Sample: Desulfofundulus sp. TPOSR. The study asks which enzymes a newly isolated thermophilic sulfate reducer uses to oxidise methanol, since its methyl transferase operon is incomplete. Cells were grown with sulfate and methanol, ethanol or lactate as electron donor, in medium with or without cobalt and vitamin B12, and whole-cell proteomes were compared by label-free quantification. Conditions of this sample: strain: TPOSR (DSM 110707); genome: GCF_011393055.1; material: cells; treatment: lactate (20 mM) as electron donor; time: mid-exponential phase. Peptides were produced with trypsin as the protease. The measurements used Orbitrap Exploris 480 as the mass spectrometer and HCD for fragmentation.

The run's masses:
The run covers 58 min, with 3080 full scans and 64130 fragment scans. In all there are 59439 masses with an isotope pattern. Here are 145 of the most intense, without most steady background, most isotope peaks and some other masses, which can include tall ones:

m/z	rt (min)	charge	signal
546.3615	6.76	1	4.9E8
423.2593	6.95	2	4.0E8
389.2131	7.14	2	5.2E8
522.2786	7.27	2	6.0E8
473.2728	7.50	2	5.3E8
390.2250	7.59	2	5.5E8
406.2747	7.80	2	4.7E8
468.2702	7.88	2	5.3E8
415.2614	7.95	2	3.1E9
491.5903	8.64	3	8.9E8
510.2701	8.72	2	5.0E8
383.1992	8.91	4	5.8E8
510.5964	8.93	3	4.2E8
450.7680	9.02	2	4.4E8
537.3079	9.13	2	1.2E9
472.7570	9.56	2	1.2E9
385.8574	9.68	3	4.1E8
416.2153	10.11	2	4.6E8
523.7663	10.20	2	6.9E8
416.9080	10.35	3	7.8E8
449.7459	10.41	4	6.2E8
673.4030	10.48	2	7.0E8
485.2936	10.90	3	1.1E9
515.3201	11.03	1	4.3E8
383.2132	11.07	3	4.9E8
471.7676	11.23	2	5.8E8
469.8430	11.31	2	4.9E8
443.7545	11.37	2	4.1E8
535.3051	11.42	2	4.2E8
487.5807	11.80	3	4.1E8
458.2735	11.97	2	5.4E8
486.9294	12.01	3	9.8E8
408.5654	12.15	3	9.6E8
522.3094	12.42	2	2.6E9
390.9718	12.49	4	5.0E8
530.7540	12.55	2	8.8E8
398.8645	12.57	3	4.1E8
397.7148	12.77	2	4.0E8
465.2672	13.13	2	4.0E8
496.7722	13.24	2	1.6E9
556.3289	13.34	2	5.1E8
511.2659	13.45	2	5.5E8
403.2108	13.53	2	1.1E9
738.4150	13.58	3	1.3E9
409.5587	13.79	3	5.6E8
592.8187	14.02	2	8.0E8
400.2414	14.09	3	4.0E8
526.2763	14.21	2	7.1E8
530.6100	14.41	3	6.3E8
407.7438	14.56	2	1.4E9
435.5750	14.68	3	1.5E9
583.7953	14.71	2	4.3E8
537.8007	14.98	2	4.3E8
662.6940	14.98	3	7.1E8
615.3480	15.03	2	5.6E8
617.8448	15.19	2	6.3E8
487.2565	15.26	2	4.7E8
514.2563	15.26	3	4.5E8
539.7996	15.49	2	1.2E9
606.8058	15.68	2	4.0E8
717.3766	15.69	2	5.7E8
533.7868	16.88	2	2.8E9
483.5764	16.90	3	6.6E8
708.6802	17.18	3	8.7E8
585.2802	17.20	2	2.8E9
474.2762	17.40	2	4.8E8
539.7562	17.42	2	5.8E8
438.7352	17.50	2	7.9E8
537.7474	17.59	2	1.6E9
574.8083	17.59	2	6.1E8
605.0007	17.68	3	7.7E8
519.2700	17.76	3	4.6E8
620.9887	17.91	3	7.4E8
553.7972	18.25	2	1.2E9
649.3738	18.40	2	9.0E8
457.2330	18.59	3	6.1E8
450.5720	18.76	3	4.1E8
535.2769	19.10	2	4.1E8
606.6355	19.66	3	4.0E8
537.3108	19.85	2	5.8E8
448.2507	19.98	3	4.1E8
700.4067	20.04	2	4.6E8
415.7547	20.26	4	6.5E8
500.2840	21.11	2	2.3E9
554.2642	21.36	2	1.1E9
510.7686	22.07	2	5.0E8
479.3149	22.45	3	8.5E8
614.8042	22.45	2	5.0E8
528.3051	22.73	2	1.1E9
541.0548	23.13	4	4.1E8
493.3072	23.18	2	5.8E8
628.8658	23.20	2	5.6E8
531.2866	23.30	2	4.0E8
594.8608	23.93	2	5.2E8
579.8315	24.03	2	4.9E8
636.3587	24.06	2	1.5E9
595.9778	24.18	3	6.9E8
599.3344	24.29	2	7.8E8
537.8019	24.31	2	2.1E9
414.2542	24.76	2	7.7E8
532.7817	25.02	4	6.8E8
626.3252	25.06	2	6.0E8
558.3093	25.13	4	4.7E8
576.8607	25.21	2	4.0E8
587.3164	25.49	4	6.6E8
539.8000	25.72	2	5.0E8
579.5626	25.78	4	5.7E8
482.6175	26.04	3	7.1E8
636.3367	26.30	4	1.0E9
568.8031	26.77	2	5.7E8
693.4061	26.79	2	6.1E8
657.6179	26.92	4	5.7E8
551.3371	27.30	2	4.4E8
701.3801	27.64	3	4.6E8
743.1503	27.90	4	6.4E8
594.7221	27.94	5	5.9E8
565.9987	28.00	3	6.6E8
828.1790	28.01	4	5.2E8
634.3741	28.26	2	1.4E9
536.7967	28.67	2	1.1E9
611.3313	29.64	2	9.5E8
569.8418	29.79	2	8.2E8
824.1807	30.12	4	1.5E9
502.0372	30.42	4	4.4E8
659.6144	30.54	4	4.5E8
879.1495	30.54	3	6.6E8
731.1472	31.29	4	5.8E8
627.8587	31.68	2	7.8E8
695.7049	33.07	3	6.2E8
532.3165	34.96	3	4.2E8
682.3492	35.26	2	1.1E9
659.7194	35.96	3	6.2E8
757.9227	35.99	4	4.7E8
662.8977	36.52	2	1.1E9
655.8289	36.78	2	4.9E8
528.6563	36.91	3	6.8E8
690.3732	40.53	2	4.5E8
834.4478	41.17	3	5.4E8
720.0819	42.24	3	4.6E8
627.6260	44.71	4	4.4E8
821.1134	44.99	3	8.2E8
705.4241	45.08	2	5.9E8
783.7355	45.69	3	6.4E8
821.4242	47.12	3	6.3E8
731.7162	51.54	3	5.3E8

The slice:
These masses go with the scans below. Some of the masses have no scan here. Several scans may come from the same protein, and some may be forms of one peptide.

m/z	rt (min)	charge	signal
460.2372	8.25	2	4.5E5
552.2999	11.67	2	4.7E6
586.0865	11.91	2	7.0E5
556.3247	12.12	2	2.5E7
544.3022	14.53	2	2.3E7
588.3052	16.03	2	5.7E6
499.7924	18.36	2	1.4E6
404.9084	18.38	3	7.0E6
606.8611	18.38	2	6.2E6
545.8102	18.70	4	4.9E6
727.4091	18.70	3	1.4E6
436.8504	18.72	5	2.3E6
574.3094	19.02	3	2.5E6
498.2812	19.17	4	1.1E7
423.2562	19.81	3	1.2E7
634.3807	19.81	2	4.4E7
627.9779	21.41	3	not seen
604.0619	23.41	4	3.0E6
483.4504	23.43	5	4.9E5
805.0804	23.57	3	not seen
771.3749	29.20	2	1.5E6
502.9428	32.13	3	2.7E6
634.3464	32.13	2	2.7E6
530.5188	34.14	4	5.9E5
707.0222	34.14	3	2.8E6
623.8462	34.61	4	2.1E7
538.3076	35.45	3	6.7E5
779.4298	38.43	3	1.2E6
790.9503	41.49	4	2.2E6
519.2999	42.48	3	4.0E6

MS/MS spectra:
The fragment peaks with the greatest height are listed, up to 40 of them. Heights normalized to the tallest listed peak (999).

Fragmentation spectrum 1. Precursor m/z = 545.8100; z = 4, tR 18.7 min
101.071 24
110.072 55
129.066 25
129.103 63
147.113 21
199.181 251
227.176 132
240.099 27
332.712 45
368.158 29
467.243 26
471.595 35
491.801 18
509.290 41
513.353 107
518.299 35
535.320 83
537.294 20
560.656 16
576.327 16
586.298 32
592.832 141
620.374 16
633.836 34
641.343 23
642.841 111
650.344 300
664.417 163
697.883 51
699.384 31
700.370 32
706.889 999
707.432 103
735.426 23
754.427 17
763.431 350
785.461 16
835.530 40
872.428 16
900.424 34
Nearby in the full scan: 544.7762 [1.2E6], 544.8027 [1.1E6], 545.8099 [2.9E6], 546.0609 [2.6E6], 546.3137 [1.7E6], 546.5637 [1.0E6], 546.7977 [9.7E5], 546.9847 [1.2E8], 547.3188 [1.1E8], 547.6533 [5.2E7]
Best hit: QQQVQVMVKGPGHVPLGHLK (0.90)
Fragment assignments: a_1 = 101.071 | immonium H = 110.072 | y_1-H2O = 129.103 | y_1 = 147.113 | b_2-NH3 = 240.099 | y_6++ = 332.712 | b_3-NH3 = 368.158 | b_16+++ = 576.327 | y_12++ = 620.374 | y_6 = 664.417 | b_13-H2O++ = 700.370 | y_14++ = 735.426

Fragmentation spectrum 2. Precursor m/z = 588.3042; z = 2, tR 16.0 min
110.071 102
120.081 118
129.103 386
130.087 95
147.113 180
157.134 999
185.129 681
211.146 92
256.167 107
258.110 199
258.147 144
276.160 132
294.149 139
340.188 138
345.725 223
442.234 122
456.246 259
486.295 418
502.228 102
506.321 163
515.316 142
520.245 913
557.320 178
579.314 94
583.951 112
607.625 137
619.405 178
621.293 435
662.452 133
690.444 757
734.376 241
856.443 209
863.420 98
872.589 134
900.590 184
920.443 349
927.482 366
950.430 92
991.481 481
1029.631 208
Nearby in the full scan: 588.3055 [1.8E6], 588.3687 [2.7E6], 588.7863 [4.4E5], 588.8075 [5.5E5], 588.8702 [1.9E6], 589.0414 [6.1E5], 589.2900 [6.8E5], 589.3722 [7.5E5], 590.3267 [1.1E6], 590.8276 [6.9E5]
Best hit: ALAGEITPEM(+15.99)K (0.99)
Fragment assignments: y_1-H2O = 129.103 | y_1-NH3 = 130.087 | y_1 = 147.113 | a_2 = 157.134 | b_2 = 185.129 | b_3 = 256.167 | AGE internal = 258.110 | y_2 = 294.149 | b_5 = 442.234 | y_4-CH4SO = 456.246 | y_4 = 520.245 | y_5 = 621.293 | y_6 = 734.376 | y_8-CH4SO = 856.443 | y_7 = 863.420 | y_8 = 920.443 | y_9-CH4SO = 927.482 | y_9 = 991.481
Further peaks fit a co-eluting peptide: RLVHIAPLEK, charge 2, m/z 588.37; its peaks: y_4 = 486.295 | b_4 = 506.321 | b_5 = 619.405 | b_6 = 690.444 | b_9 = 1029.631

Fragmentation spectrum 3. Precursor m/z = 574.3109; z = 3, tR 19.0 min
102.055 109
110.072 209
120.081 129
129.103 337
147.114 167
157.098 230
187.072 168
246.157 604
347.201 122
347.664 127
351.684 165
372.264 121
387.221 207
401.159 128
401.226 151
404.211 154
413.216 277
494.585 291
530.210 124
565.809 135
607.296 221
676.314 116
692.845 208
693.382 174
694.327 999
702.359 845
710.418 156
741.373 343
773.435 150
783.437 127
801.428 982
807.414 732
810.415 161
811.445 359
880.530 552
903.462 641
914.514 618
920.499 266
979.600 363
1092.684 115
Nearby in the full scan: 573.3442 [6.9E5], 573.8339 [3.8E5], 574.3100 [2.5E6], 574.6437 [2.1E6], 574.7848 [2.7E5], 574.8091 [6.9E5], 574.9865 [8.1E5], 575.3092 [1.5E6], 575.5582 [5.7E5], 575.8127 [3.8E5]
Best hit: GYRVPEVLLSGHHEK (0.99)
Fragment assignments: immonium E = 102.055 | immonium H = 110.072 | y_1-H2O = 129.103 | y_1 = 147.114 | y_6++ = 347.664 | b_6++ = 351.684 | y_7++ = 404.211 | y_3 = 413.216 | y_10-H2O++ = 565.809 | y_5 = 607.296 | y_6-H2O = 676.314 | y_6 = 694.327 | b_6 = 702.359 | a_7 = 773.435 | b_7 = 801.428 | y_7 = 807.414 | b_8 = 914.514 | y_8 = 920.499

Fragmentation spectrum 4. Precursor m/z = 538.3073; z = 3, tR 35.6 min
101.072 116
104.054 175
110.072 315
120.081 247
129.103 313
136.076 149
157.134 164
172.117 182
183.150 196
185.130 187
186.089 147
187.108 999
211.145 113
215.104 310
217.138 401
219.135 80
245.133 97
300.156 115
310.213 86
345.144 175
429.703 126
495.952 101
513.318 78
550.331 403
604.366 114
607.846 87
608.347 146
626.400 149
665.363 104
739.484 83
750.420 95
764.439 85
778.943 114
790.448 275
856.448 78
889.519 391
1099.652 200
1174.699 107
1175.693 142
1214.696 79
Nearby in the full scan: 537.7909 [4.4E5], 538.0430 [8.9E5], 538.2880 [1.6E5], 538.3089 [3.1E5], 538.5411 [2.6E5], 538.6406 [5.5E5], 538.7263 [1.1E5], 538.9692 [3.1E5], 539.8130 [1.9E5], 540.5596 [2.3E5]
Best hit: DVLADPIVWDTLKK (0.90)
Fragment assignments: y_1-H2O = 129.103 | a_2 = 187.108 | b_2 = 215.104 | LAD internal = 300.156 | PIV internal = 310.213 | y_9++ = 550.331 | y_5 = 604.366 | y_10++ = 607.846 | y_6 = 790.448 | y_7 = 889.519 | y_9 = 1099.652 | y_10 = 1214.696

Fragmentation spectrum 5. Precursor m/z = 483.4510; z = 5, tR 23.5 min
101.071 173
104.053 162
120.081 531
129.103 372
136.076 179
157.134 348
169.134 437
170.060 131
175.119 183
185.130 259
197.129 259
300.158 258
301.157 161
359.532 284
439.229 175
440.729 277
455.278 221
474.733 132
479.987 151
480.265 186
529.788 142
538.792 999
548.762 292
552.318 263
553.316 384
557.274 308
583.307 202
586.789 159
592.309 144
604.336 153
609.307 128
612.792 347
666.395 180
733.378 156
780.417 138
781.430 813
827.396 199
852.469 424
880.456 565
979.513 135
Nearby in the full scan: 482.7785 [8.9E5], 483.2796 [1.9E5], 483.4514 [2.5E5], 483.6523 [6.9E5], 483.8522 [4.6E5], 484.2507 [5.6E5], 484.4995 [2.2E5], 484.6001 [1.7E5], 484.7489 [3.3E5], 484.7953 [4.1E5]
Best hit: SEKPHFTPGDQLPVFETEKAR (0.90)
Fragment assignments: immonium Q = 101.071 | immonium F = 120.081 | y_1 = 175.119 | y_9+++ = 359.532 | y_7++ = 440.729 | y_9-H2O++ = 529.788 | y_9++ = 538.792 | b_10++ = 548.762 | y_5 = 604.336 | b_11++ = 612.792 | y_6 = 733.378 | b_7 = 827.396 | y_7 = 880.456 | y_8 = 979.513

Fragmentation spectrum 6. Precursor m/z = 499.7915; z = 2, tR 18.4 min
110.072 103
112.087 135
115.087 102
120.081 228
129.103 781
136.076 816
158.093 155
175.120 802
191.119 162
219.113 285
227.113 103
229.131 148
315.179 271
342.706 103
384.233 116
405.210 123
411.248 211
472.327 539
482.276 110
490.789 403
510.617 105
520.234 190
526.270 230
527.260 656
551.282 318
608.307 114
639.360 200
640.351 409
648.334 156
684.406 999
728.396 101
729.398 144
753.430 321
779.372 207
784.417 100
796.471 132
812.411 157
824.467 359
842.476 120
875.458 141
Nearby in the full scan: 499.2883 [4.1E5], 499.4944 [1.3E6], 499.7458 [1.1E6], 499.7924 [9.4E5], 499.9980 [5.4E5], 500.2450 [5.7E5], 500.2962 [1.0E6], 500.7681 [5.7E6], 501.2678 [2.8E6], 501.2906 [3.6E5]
Best hit: ASRPDLLAR (0.98)
Fragment assignments: immonium R-NH3 = 112.087 | y_1-NH3 = 158.093 | y_1 = 175.120 | y_2-NH3 = 229.131 | b_3 = 315.179 | y_6++ = 342.706 | y_4 = 472.327 | RPDL internal = 482.276 | precursor-H2O++ = 490.789 | b_5 = 527.260 | b_6 = 640.351 | y_6 = 684.406 | b_7 = 753.430 | a_8 = 796.471 | b_8 = 824.467

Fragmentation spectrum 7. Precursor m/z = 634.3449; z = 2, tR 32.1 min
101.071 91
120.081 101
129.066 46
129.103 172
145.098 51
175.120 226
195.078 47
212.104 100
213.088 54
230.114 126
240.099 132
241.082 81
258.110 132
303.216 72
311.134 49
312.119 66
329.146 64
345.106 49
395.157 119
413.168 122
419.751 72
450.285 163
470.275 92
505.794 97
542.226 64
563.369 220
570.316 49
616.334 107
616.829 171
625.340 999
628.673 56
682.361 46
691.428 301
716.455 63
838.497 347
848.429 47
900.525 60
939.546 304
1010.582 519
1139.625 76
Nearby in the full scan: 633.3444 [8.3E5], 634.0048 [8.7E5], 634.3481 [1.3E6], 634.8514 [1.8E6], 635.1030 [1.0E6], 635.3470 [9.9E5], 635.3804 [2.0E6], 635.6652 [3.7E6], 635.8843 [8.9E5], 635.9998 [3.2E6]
Best hit: QEATFQLFKR (0.99)
Fragment assignments: a_1 = 101.071 | immonium F = 120.081 | y_1 = 175.120 | a_2 = 230.114 | b_2-H2O = 240.099 | b_2-NH3 = 241.082 | b_2 = 258.110 | y_2 = 303.216 | b_3-H2O = 311.134 | b_3-NH3 = 312.119 | b_3 = 329.146 | b_4-NH3 = 413.168 | y_6++ = 419.751 | y_3 = 450.285 | y_7++ = 470.275 | y_8++ = 505.794 | y_4 = 563.369 | y_9++ = 570.316 | precursor-H2O++ = 625.340 | y_5 = 691.428 | y_6 = 838.497 | y_7 = 939.546 | y_8 = 1010.582 | y_9 = 1139.625

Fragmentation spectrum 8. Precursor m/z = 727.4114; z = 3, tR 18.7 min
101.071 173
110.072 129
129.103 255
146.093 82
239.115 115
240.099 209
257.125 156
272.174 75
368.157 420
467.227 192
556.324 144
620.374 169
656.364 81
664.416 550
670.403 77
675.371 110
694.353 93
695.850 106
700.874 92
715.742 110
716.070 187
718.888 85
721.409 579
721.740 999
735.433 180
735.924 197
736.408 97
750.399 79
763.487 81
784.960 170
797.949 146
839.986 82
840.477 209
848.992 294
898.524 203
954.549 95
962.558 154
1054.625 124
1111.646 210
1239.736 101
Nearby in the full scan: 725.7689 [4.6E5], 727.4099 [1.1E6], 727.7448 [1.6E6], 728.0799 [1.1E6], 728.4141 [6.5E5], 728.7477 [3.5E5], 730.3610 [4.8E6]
The same neutral mass as scan 1, at another charge and at about the same time. Shared peaks include that scan's y_6, y_12++ and y_14++.
Best hit: QQQVQVMVKGPGHVPLGHLK (0.99)
Fragment assignments: a_1 = 101.071 | immonium H = 110.072 | y_1-H2O = 129.103 | b_2-H2O = 239.115 | b_2-NH3 = 240.099 | b_2 = 257.125 | b_3-NH3 = 368.157 | b_4-NH3 = 467.227 | y_11++ = 556.324 | y_12++ = 620.374 | y_6 = 664.416 | b_6-NH3 = 694.353 | precursor-H2O+++ = 721.409 | precursor-NH3+++ = 721.740 | y_14++ = 735.433 | b_14-NH3++ = 750.399 | y_7 = 763.487 | y_15++ = 784.960 | y_16-NH3++ = 840.477 | y_16++ = 848.992 | y_17++ = 898.524 | y_18++ = 962.558 | y_10 = 1054.625 | y_11 = 1111.646 | y_12 = 1239.736

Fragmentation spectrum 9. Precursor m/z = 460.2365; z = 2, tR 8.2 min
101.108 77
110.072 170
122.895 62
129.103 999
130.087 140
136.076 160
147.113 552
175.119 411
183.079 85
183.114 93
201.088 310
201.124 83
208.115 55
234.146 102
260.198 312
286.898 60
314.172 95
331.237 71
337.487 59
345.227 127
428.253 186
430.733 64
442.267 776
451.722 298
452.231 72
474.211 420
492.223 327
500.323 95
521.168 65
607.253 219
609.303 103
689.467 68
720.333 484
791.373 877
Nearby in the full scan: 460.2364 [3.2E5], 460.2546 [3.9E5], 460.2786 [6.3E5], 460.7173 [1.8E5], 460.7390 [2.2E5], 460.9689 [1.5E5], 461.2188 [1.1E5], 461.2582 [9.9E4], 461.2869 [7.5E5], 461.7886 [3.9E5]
Best hit: KALDW(+15.99)DR (0.75)
Fragment assignments: a_1 = 101.108 | y_1 = 175.119 | b_2-NH3 = 183.114 | b_4 = 428.253 | precursor-NH3++ = 451.722 | y_3-H2O = 474.211 | y_3 = 492.223 | y_4 = 607.253 | y_5 = 720.333 | y_6 = 791.373

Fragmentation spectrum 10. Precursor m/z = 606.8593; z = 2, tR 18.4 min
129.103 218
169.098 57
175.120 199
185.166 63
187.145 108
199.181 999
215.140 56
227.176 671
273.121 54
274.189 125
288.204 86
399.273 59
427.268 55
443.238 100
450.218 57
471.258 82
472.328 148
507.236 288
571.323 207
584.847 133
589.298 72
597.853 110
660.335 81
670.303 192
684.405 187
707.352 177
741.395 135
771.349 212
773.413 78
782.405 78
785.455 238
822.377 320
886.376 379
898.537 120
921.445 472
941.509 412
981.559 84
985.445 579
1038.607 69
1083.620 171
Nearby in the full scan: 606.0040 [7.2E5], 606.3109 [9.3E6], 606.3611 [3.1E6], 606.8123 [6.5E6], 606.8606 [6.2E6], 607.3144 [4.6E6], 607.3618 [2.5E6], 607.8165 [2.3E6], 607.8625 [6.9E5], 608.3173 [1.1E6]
Relative to scan 6, the neutral mass is about 214.14 Da heavier. The two peak together, so the shorter may have broken off the longer in the ion source. The peaks in common include scan 6's y_1, y_4 and y_6. Shifted by that mass: that scan's b_5 to 741.395 (b_7 here), b_8 to 1038.607 (b_10 here).
Best hit: TLASRPDLLAR (0.90)
Fragment assignments: y_1 = 175.120 | a_2 = 187.145 | b_2 = 215.140 | y_4 = 472.328 | precursor-H2O++ = 597.853 | y_6 = 684.405 | b_7 = 741.395 | y_9-NH3 = 981.559 | b_10 = 1038.607
Further peaks fit a co-eluting peptide: IIVDTYGGM(+15.99)AR, charge 2, m/z 606.31; its peaks: b_2 = 227.176 | y_4 = 450.218 | y_5 = 507.236 | y_6 = 670.303 | y_7 = 771.349 | y_8 = 886.376 | y_9 = 985.445

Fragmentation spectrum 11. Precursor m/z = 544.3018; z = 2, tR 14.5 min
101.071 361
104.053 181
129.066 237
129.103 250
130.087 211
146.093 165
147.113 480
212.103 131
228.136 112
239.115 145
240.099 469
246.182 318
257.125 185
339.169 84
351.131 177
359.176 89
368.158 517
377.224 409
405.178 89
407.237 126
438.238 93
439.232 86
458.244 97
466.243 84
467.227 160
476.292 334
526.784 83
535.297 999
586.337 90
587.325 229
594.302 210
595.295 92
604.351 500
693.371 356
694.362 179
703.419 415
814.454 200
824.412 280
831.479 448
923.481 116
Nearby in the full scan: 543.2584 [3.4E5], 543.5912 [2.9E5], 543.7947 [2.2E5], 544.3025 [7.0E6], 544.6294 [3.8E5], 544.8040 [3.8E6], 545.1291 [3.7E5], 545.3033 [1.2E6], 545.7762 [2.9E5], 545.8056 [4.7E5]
Best hit: QQQVQVMVK (0.99)
Fragment assignments: a_1 = 101.071 | immonium M = 104.053 | y_1-H2O = 129.103 | y_1-NH3 = 130.087 | y_1 = 147.113 | QV internal = 228.136 | b_2-H2O = 239.115 | b_2-NH3 = 240.099 | y_2 = 246.182 | b_2 = 257.125 | QVM internal = 359.176 | b_3-NH3 = 368.158 | y_3 = 377.224 | VQVM internal = 458.244 | b_4-H2O = 466.243 | b_4-NH3 = 467.227 | y_4 = 476.292 | precursor-H2O++ = 535.297 | y_5-NH3 = 587.325 | b_5-H2O = 594.302 | y_5 = 604.351 | b_6-H2O = 693.371 | b_6-NH3 = 694.362 | y_6 = 703.419 | y_7-NH3 = 814.454 | b_7-H2O = 824.412 | y_7 = 831.479 | b_8-H2O = 923.481

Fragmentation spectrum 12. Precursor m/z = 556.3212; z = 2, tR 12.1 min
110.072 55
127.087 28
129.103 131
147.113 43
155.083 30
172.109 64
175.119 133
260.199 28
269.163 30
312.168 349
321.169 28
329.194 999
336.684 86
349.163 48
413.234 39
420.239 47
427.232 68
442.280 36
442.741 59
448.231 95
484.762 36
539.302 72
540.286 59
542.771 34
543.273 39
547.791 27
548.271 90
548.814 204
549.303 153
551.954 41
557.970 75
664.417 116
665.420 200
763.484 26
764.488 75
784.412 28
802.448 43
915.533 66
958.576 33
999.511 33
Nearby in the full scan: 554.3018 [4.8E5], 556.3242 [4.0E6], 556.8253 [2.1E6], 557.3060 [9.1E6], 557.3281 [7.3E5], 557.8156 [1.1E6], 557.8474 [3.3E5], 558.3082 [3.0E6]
Best hit: GPGHVPLGHLK (0.90)
Fragment assignments: immonium H = 110.072 | a_2 = 127.087 | y_1-H2O = 129.103 | y_1 = 147.113 | b_2 = 155.083 | y_2 = 260.199 | a_4 = 321.169 | b_4 = 349.163 | a_5 = 420.239 | b_5 = 448.231 | y_6 = 664.417 | y_7 = 763.484

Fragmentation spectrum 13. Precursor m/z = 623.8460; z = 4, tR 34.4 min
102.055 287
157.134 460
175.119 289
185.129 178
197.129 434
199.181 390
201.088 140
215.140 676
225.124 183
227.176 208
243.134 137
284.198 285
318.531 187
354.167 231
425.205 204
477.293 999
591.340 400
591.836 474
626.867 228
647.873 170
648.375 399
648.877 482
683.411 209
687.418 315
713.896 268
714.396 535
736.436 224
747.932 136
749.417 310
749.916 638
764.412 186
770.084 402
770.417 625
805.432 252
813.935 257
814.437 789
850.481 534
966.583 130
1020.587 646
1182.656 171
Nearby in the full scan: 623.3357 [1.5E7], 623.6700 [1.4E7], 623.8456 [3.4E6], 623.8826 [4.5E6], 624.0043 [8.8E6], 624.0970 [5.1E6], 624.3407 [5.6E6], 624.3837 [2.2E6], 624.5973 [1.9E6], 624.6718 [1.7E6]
Best hit: ALDWDRQIELALDPGRAGALRR (0.90)
Fragment assignments: immonium E = 102.055 | a_2 = 157.134 | y_1 = 175.119 | b_2 = 185.129 | y_6+++ = 215.140 | y_9+++ = 318.531 | y_9++ = 477.293 | y_12++ = 626.867 | y_13++ = 683.411 | y_14++ = 747.932 | y_20+++ = 770.084 | y_20+++ 13C = 770.417
Further peaks fit a co-eluting peptide: LLGLYTIQVAR, charge 2, m/z 623.88; its peaks: b_2 = 227.176 | b_3 = 284.198 | y_6 = 687.418 | y_7 = 850.481 | y_9 = 1020.587

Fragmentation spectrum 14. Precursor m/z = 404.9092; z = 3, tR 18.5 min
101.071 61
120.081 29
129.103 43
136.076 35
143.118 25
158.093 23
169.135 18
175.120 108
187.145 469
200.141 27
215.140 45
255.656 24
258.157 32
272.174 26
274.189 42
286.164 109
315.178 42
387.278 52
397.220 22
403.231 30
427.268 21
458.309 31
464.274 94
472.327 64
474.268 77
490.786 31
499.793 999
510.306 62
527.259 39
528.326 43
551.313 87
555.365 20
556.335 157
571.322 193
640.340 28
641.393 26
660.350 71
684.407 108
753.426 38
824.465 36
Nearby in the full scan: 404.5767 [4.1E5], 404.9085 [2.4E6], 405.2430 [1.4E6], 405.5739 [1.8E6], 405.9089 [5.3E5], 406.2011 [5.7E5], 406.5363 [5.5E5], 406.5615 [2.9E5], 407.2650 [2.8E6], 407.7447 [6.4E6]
The same neutral mass as scan 10, at another charge and at about the same time. The peaks in common include that scan's b_2, y_1, y_4 and y_6.
Best hit: TLASRPDLLAR (0.99)
Fragment assignments: y_1-NH3 = 158.093 | y_1 = 175.120 | a_2 = 187.145 | b_2 = 215.140 | ASR internal = 315.178 | y_8++ = 464.274 | y_4 = 472.327 | y_9-H2O++ = 490.786 | y_9++ = 499.793 | y_10++ = 556.335 | y_6 = 684.407

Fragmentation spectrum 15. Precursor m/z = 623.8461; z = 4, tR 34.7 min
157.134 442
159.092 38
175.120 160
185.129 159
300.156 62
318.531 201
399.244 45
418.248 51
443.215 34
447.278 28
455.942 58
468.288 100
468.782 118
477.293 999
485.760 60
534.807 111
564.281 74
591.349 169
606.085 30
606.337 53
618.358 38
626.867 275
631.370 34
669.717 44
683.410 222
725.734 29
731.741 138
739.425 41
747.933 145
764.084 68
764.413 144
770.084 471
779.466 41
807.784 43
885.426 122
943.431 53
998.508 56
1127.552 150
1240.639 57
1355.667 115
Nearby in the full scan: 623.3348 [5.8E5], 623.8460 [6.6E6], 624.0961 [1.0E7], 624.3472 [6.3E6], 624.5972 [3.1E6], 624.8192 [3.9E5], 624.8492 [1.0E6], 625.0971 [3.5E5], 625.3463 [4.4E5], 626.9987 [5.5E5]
The same precursor as scan 13 and at about the same time. Recurring here: that scan's b_2, y_1, y_9++, y_9+++, y_12++, y_13++, y_14++ and y_20+++.
Best hit: ALDWDRQIELALDPGRAGALRR (0.99)
Fragment assignments: a_2 = 157.134 | immonium W = 159.092 | y_1 = 175.120 | b_2 = 185.129 | b_3 = 300.156 | y_9+++ = 318.531 | y_12+++ = 418.248 | b_7++ = 443.215 | y_13+++ = 455.942 | y_9-NH3++ = 468.782 | y_9++ = 477.293 | y_10++ = 534.807 | b_9++ = 564.281 | y_11++ = 591.349 | y_21++++ = 606.085 | y_21++++ 13C = 606.337 | y_12-NH3++ = 618.358 | y_12++ = 626.867 | y_17+++ = 631.370 | y_18+++ = 669.717 | y_13++ = 683.410 | y_19+++ = 731.741 | y_14-NH3++ = 739.425 | y_14++ = 747.933 | y_20+++ = 770.084 | y_21+++ = 807.784 | b_7 = 885.426 | b_8 = 998.508 | b_9 = 1127.552 | b_10 = 1240.639

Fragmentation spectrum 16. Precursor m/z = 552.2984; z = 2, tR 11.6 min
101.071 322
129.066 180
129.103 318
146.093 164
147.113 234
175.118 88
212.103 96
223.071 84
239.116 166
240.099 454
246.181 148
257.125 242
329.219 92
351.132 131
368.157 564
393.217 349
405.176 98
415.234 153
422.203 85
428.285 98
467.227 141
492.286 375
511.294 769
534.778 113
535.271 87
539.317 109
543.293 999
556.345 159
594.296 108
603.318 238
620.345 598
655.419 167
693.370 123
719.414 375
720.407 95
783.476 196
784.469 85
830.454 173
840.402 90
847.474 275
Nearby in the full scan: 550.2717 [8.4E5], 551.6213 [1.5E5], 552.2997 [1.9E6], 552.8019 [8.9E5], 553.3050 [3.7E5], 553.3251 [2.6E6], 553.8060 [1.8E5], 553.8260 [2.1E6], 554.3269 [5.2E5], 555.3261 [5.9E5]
Compared with scan 11, the neutral mass is about 15.99 Da heavier. Recurring here: scan 11's b_2, y_1 and y_2. Shifted by that mass: scan 11's y_3 to 393.217, y_4 to 492.286, y_5 to 620.345, y_6 to 719.414, y_7 to 847.474.
Best hit: QQQVQVM(+15.99)VK (0.99)
Fragment assignments: a_1 = 101.071 | y_1-H2O = 129.103 | y_1 = 147.113 | b_2-H2O = 239.116 | b_2-NH3 = 240.099 | y_2 = 246.181 | b_2 = 257.125 | y_3-CH4SO = 329.219 | b_3-NH3 = 368.157 | y_3 = 393.217 | y_4-CH4SO = 428.285 | b_4-NH3 = 467.227 | y_4 = 492.286 | precursor-H2O++ = 543.293 | y_5-CH4SO = 556.345 | b_5-H2O = 594.296 | y_5-NH3 = 603.318 | y_5 = 620.345 | y_6-CH4SO = 655.419 | b_6-H2O = 693.370 | y_6 = 719.414 | y_7-CH4SO = 783.476 | y_7-NH3 = 830.454 | b_7-H2O = 840.402 | y_7 = 847.474

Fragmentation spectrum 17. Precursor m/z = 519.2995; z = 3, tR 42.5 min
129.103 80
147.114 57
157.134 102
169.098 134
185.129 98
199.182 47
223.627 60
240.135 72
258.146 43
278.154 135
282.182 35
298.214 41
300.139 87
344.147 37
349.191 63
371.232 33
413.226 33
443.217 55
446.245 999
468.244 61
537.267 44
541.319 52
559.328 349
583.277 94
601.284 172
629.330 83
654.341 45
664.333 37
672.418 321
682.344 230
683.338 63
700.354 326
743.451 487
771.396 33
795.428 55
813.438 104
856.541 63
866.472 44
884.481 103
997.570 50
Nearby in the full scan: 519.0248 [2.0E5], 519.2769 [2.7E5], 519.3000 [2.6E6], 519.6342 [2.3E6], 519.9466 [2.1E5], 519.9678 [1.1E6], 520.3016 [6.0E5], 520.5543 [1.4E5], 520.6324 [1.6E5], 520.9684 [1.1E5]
Best hit: EKLDDVLALLPAMK (0.99)
Fragment assignments: y_1-H2O = 129.103 | y_1 = 147.114 | LA-CO internal = 157.134 | PA internal = 169.098 | LA internal = 185.129 | y_4++ = 223.627 | b_2-H2O = 240.135 | b_2 = 258.146 | y_2 = 278.154 | LPA internal = 282.182 | LAL internal = 298.214 | PAM internal = 300.139 | LDD internal = 344.147 | y_3 = 349.191 | b_3 = 371.232 | LPAM internal = 413.226 | LDDV internal = 443.217 | y_4 = 446.245 | b_4-H2O = 468.244 | y_5 = 559.328 | b_5-H2O = 583.277 | b_5 = 601.284 | y_6 = 672.418 | b_6-H2O = 682.344 | b_6 = 700.354 | y_7 = 743.451 | b_7-H2O = 795.428 | b_7 = 813.438 | y_8 = 856.541 | b_8-H2O = 866.472 | b_8 = 884.481 | b_9 = 997.570

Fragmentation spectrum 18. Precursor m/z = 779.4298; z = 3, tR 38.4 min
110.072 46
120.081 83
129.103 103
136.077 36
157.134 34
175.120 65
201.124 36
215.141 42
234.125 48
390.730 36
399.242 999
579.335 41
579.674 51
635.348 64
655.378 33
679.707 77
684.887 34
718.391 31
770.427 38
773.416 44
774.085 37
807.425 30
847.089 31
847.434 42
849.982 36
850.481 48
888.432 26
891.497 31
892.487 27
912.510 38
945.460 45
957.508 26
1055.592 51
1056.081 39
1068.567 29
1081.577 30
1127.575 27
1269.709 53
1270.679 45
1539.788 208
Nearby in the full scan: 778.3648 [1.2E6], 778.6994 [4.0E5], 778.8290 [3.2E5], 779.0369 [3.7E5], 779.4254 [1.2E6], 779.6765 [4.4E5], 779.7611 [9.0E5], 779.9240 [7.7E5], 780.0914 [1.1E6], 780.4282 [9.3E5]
Against scan 15, the neutral mass is about 156.09 Da lighter. Shared peaks include scan 15's y_1. Shifted by that mass, divided by the ion's charge: scan 15's y_9++ to 399.242 (y_8++ here), y_19+++ to 679.707 (y_18+++ here).
Best hit: ALDWDRQIELALDPGRAGALR (0.50)
Fragment assignments: a_2 = 157.134 | y_1 = 175.120 | y_8-NH3++ = 390.730 | y_8++ = 399.242 | y_18+++ = 679.707 | precursor-H2O+++ = 773.416 | b_15++ = 847.434 | y_9 = 912.510 | b_20++ = 1081.577 | b_13 = 1539.788

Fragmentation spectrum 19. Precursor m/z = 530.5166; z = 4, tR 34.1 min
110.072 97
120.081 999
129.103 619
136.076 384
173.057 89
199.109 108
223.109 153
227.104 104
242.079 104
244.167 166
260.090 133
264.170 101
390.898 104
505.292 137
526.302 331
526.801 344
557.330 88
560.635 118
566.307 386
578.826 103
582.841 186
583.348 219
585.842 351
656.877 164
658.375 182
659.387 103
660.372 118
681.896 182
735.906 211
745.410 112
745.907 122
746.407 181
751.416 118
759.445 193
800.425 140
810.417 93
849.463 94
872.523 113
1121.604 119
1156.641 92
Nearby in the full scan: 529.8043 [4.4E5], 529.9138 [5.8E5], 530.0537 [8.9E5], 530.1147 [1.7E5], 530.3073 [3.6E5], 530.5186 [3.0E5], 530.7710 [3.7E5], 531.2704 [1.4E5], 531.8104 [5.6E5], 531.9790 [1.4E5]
Best hit: DGSYPENTVFHLVDEKLR (0.99)
Fragment assignments: immonium H = 110.072 | immonium F = 120.081 | immonium Y = 136.076 | b_2 = 173.057 | PE-CO internal = 199.109 | PE internal = 227.104 | b_3-H2O = 242.079 | b_3 = 260.090 | y_4-H2O++ = 264.170 | y_8++ = 505.292 | y_14+++ = 566.307 | y_9++ = 578.826 | y_5 = 660.372 | y_12++ = 735.906 | y_6 = 759.445 | y_13++ = 800.425 | y_7 = 872.523 | y_9 = 1156.641

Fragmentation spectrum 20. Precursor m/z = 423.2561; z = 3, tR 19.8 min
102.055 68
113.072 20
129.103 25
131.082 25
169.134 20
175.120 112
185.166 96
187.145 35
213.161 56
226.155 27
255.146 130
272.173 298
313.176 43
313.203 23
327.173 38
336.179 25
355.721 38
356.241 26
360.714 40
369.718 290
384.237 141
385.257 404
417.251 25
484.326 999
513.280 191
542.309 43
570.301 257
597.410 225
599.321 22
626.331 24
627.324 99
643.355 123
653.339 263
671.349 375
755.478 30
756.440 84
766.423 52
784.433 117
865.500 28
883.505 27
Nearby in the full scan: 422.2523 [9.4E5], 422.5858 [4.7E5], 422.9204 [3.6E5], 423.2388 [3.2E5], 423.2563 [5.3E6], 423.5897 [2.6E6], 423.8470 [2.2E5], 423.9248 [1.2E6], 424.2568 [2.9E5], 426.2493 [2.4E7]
Best hit: RGVAEGTIVIPR (0.99)
Fragment assignments: immonium E = 102.055 | y_1 = 175.120 | IV-CO internal = 185.166 | IV internal = 213.161 | y_2-NH3 = 255.146 | y_2 = 272.173 | b_3 = 313.203 | b_7-H2O++ = 327.173 | b_7++ = 336.179 | a_4 = 356.241 | b_4 = 384.237 | y_3 = 385.257 | precursor-H2O+++ = 417.251 | y_4 = 484.326 | b_5 = 513.280 | a_6 = 542.309 | b_6 = 570.301 | y_5 = 597.410 | a_7 = 643.355 | b_7-H2O = 653.339 | b_7 = 671.349 | y_7 = 755.478 | a_8 = 756.440 | b_8-H2O = 766.423 | b_8 = 784.433 | b_9-H2O = 865.500 | b_9 = 883.505

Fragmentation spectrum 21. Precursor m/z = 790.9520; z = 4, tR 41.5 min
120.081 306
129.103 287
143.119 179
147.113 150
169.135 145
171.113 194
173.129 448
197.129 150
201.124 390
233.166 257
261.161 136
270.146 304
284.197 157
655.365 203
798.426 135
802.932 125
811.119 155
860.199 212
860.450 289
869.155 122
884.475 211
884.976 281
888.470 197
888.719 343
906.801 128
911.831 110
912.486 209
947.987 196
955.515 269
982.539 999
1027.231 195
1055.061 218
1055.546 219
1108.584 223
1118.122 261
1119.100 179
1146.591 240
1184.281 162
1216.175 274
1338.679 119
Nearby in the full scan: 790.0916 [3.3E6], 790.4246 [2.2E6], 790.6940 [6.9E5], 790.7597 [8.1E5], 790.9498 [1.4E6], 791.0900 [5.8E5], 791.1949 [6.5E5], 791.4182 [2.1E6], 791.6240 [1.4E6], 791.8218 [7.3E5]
Best hit: AVLAATTTPVGTLPVYQALAEAREKYGAAVK with an M+1 precursor (0.90)
Fragment assignments: y_1-H2O = 129.103 | a_2 = 143.119 | y_1 = 147.113 | b_2 = 171.113 | b_3 = 284.197 | y_18+++ = 655.365 | y_23+++ = 811.119 | y_16++ = 884.475 | y_16++ 13C = 884.976 | y_21++ = 1118.122 | y_23++ = 1216.175

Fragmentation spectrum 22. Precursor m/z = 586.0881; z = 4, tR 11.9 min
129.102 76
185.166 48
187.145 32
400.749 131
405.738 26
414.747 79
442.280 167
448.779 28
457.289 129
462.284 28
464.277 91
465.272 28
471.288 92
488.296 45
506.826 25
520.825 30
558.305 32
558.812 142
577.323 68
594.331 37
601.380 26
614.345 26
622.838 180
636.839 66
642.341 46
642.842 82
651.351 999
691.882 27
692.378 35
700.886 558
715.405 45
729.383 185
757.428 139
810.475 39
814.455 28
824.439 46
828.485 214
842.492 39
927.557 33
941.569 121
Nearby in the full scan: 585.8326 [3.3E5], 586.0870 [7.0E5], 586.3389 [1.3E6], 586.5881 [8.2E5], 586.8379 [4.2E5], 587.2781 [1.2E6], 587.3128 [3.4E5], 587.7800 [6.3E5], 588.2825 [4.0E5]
Best hit: MKDLRIALVQMQVNIGDVK(+42.01)K (0.50); alternatively MKDLRIALVQMQVNIGDVKK(+42.01) (0.10)
The fragments leave the site open.
Fragment assignments (top candidate): y_1-H2O = 129.102 | b_7-H2O++ = 405.738 | b_7++ = 414.747 | b_8-H2O++ = 462.284 | b_8++ = 471.288 | b_9++ = 520.825 | y_11-H2O++ = 642.341 | y_11-NH3++ = 642.842 | y_11++ = 651.351 | y_12-H2O++ = 691.882 | y_12-NH3++ = 692.378 | y_12++ = 700.886 | y_13++ = 757.428 | b_7-H2O = 810.475 | b_7 = 828.485 | y_16++ = 927.557 | b_8 = 941.569

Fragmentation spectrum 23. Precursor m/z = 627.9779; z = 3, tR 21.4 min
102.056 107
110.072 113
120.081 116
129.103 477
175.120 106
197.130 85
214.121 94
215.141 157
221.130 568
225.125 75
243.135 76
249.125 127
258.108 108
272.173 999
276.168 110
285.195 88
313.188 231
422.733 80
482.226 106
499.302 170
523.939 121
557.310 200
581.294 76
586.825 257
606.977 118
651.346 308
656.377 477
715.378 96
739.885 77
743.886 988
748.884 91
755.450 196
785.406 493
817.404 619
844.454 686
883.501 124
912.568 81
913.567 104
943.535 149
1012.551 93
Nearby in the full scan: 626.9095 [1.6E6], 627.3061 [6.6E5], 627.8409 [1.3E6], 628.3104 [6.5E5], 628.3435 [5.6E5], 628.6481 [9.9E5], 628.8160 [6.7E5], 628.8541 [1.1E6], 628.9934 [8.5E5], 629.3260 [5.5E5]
Best hit: TFM(+15.99)GQEGVVNIERETR (0.90)
Fragment assignments: immonium E = 102.056 | immonium F = 120.081 | y_1 = 175.120 | a_2 = 221.130 | b_2 = 249.125 | y_2 = 276.168 | VVN internal = 313.188 | y_10++ = 586.825 | y_11++ = 651.346 | y_12++ = 715.378 | y_13++ = 743.886 | y_14-CH4SO++ = 785.406 | y_14++ = 817.404

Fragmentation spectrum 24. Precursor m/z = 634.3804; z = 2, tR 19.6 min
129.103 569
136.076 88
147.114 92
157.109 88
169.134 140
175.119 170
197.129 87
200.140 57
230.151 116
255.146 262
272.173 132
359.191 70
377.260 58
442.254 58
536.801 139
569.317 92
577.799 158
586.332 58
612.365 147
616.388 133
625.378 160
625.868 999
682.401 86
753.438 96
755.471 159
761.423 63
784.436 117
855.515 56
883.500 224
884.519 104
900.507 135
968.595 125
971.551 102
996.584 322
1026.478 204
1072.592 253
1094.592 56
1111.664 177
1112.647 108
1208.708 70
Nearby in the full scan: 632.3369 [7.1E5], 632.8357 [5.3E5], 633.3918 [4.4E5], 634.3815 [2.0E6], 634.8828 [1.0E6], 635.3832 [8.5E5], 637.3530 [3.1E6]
Same neutral mass as scan 20, at another charge and at about the same time. Recurring here: scan 20's b_8, b_9, y_1, y_2 and y_7.
Best hit: RGVAEGTIVIPR (0.99)
Fragment assignments: y_1-H2O = 157.109 | y_1 = 175.119 | y_2-NH3 = 255.146 | y_2 = 272.173 | b_9++ = 442.254 | precursor-H2O++ = 625.378 | precursor-NH3++ = 625.868 | y_7 = 755.471 | b_8 = 784.436 | b_9 = 883.500 | y_8 = 884.519 | a_10 = 968.595 | b_10 = 996.584 | y_11 = 1111.664

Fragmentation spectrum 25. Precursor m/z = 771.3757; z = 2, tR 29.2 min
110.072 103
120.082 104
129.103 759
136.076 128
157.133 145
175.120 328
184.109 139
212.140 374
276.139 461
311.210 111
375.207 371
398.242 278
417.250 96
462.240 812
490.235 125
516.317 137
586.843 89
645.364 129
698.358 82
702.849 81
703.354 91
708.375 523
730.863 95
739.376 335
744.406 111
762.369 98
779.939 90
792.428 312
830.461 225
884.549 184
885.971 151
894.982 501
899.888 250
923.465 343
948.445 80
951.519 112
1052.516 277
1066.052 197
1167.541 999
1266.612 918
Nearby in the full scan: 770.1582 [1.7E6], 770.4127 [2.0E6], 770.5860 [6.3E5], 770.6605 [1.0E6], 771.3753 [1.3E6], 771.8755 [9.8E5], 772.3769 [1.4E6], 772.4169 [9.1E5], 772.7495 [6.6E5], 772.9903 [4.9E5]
Best hit: M(+15.99)KVDEMFEVIER (0.99)
Fragment assignments: immonium F = 120.082 | y_1 = 175.120 | b_2-CH4SO = 212.140 | b_2 = 276.139 | b_3-CH4SO = 311.210 | b_3 = 375.207 | y_3 = 417.250 | y_7++ = 462.240 | b_4 = 490.235 | y_4 = 516.317 | y_5 = 645.364 | precursor-CH4SO++ = 739.376 | precursor-H2O++ = 762.369 | y_6 = 792.428 | y_7 = 923.465 | y_8 = 1052.516 | y_9 = 1167.541 | y_10 = 1266.612

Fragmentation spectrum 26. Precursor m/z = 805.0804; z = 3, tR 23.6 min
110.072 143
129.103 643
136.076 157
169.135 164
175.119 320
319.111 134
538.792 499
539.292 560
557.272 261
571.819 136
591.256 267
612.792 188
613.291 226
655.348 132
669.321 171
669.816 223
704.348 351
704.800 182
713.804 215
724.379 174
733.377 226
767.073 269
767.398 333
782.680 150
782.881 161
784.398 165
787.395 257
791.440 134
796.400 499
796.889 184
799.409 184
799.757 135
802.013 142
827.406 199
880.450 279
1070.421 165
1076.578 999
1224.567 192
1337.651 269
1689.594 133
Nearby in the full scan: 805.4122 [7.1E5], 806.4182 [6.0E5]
Same neutral mass as scan 5, at another charge and at about the same time. Recurring here: that scan's b_7, b_11++, y_1, y_6, y_7 and y_9++.
Best hit: SEKPHFTPGDQLPVFETEKAR (0.90)
Fragment assignments: immonium H = 110.072 | y_1 = 175.119 | y_9++ = 538.792 | y_9++ 13C = 539.292 | b_11++ = 612.792 | b_11++ 13C = 613.291 | b_12++ = 669.321 | y_6 = 733.377 | b_14++ = 767.398 | precursor-NH3+++ = 799.409 | b_7 = 827.406 | y_7 = 880.450 | y_9 = 1076.578 | b_11 = 1224.567 | b_12 = 1337.651

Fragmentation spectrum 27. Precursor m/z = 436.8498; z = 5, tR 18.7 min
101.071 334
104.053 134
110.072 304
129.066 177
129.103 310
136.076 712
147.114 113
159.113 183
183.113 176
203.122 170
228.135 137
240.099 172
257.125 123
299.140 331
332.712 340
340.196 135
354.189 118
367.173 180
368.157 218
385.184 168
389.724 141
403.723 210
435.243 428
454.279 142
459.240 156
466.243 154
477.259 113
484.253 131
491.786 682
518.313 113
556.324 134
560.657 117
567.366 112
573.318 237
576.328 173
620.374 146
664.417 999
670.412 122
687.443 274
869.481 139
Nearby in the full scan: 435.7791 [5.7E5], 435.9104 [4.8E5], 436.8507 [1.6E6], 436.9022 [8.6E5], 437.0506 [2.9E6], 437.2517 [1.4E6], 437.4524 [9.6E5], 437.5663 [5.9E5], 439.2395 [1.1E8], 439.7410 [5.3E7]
The same neutral mass as scan 8, in a different charge state and at about the same time. The peaks in common include that scan's b_2, y_6, y_11++ and y_12++.
Best hit: QQQVQVMVKGPGHVPLGHLK (0.90)
Fragment assignments: a_1 = 101.071 | immonium M = 104.053 | immonium H = 110.072 | y_1-H2O = 129.103 | y_1 = 147.114 | QV internal = 228.135 | b_2-NH3 = 240.099 | b_2 = 257.125 | y_6++ = 332.712 | b_3-H2O = 367.173 | b_3-NH3 = 368.157 | b_3 = 385.184 | y_4 = 454.279 | b_4-H2O = 466.243 | b_4 = 484.253 | PLGHL internal = 518.313 | y_11++ = 556.324 | y_5 = 567.366 | y_12++ = 620.374 | y_6 = 664.417

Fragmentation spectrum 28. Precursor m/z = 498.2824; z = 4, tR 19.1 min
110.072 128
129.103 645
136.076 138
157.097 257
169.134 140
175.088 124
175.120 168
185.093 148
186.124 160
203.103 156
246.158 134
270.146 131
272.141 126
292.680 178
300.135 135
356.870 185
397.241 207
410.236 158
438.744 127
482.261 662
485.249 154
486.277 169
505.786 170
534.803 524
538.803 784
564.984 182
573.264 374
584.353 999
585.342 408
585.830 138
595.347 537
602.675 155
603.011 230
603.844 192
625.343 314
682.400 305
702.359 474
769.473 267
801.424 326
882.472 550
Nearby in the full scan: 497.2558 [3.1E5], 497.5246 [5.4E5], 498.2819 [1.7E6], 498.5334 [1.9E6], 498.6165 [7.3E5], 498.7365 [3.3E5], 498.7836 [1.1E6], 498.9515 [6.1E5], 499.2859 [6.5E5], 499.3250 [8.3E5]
Compared with scan 3, this peptide measures about 269.19 Da heavier. The peaks in common include scan 3's b_6 and b_7. Moved by the same mass, divided by the ion's charge: scan 3's y_3 to 682.400 (y_5 here), y_6++ to 482.261 (y_8++ here), y_7++ to 538.803 (y_9++ here).
Best hit: GYRVPEVLLSGHHEKIR (0.99)
Fragment assignments: immonium H = 110.072 | immonium Y = 136.076 | y_1 = 175.120 | y_6++ = 410.236 | y_7++ = 438.744 | y_8++ = 482.261 | b_9-NH3++ = 505.786 | y_9++ = 538.803 | y_10++ = 595.347 | y_5 = 682.400 | b_6 = 702.359 | b_7 = 801.424

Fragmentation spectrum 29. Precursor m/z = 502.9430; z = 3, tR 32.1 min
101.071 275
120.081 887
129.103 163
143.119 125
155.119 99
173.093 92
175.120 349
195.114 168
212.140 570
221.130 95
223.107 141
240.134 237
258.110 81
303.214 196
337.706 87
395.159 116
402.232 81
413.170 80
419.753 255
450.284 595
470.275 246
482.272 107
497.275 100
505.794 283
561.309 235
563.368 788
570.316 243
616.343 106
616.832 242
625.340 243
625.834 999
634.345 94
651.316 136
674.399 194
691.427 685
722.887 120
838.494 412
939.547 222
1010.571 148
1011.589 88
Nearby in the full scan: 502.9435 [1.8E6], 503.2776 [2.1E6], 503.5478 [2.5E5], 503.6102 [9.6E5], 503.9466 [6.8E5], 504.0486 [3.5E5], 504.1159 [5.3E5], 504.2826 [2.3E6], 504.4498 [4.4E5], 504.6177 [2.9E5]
Best hit: GSLQE(-18.01)ATFQLFKR (0.45); alternatively GS(-18.01)LQEATFQLFKR (0.40)
The fragments leave the site open.
Fragment assignments (top candidate): immonium Q = 101.071 | immonium F = 120.081 | AT internal = 173.093 | y_1 = 175.120 | b_3-H2O = 240.134 | y_2 = 303.214 | y_5-NH3++ = 337.706 | y_6++ = 419.753 | y_3 = 450.284 | y_7++ = 470.275 | y_8++ = 505.794 | y_9++ = 561.309 | y_4 = 563.368 | y_10-NH3++ = 616.832 | y_10++ = 625.340 | b_7-H2O = 651.316 | y_5-NH3 = 674.399 | y_5 = 691.427 | y_6 = 838.494 | y_7 = 939.547

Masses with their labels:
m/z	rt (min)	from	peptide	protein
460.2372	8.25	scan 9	KALDW(+15.99)DR (uncertain)	Phosphomethylpyrimidine synthase (A0A1M6M6L5), if the peptide is right
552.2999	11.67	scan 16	QQQVQVM(+15.99)VK	Phosphomethylpyrimidine synthase (A0A1M6M6L5)
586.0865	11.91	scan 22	MKDLRIALVQMQVNIGDVK(+42.01)K (uncertain)	Predicted amidohydrolase (A0A1M6J4A2), if the peptide is right
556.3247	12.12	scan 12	GPGHVPLGHLK	Phosphomethylpyrimidine synthase (A0A1M6M6L5)
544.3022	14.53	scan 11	QQQVQVMVK	Phosphomethylpyrimidine synthase (A0A1M6M6L5)
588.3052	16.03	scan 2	ALAGEITPEM(+15.99)K	Phosphomethylpyrimidine synthase (A0A1M6M6L5)
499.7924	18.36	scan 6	ASRPDLLAR	trmD
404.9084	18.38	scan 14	TLASRPDLLAR	trmD
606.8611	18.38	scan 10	TLASRPDLLAR	trmD
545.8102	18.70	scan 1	QQQVQVMVKGPGHVPLGHLK	Phosphomethylpyrimidine synthase (A0A1M6M6L5)
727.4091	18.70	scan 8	QQQVQVMVKGPGHVPLGHLK	Phosphomethylpyrimidine synthase (A0A1M6M6L5)
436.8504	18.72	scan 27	QQQVQVMVKGPGHVPLGHLK	Phosphomethylpyrimidine synthase (A0A1M6M6L5)
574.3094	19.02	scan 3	GYRVPEVLLSGHHEK	trmD
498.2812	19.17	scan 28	GYRVPEVLLSGHHEKIR	trmD
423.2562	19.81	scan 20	RGVAEGTIVIPR	Phosphomethylpyrimidine synthase (A0A1M6M6L5)
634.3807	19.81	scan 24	RGVAEGTIVIPR	Phosphomethylpyrimidine synthase (A0A1M6M6L5)
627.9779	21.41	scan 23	TFM(+15.99)GQEGVVNIERETR	endopeptidase La (A0A1M6L4L8)
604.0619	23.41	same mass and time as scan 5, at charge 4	SEKPHFTPGDQLPVFETEKAR	Predicted amidohydrolase (A0A1M6J4A2)
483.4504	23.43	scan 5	SEKPHFTPGDQLPVFETEKAR	Predicted amidohydrolase (A0A1M6J4A2)
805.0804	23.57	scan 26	SEKPHFTPGDQLPVFETEKAR	Predicted amidohydrolase (A0A1M6J4A2)
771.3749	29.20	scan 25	M(+15.99)KVDEMFEVIER	Phosphomethylpyrimidine synthase (A0A1M6M6L5)
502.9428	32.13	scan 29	GSLQE(-18.01)ATFQLFKR (site uncertain)	hisG
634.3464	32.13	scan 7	QEATFQLFKR	hisG
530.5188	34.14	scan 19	DGSYPENTVFHLVDEKLR	endopeptidase La (A0A1M6L4L8)
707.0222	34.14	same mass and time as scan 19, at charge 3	DGSYPENTVFHLVDEKLR	endopeptidase La (A0A1M6L4L8)
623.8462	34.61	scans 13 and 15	ALDWDRQIELALDPGRAGALRR	Phosphomethylpyrimidine synthase (A0A1M6M6L5)
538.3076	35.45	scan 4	DVLADPIVWDTLKK	endopeptidase La (A0A1M6L4L8)
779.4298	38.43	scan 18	ALDWDRQIELALDPGRAGALR (uncertain)	Phosphomethylpyrimidine synthase (A0A1M6M6L5), if the peptide is right
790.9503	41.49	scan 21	AVLAATTTPVGTLPVYQALAEAREKYGAAVK with an M+1 precursor	Phosphomethylpyrimidine synthase (A0A1M6M6L5)
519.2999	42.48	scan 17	EKLDDVLALLPAMK	hisG

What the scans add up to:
- Scans 1, 2, 8, 11, 12, 13, 15, 16, 20, 21, 24, 25 and 27: 8 peptides of Phosphomethylpyrimidine synthase (SAMN02745219_03344, A0A1M6M6L5, Desulfofundulus thermosubterraneus). These scans cover residues 8-18, 33-44, 110-152, 258-277 and 378-399 of its 432 residues. Scans 9 and 18 may belong here too.
- Scans 3, 6, 10, 14 and 28: 4 peptides of tRNA (guanine-N(1)-)-methyltransferase (trmD, A0A1M6KUN3, Desulfofundulus thermosubterraneus). These scans cover residues 189-205 and 216-226 of its 252 residues.
- Scans 4, 19 and 23: 3 peptides of endopeptidase La (SAMN02745219_03050, A0A1M6L4L8, Desulfofundulus thermosubterraneus). These scans cover residues 380-393, 602-617 and 776-793 of its 814 residues.
- Scans 7, 17 and 29: 3 peptides of ATP phosphoribosyltransferase (hisG, A0A6N7ITV0, Desulfofundulus thermobenzoicus). These scans cover residues 10-22 and 227-240 of its 289 residues.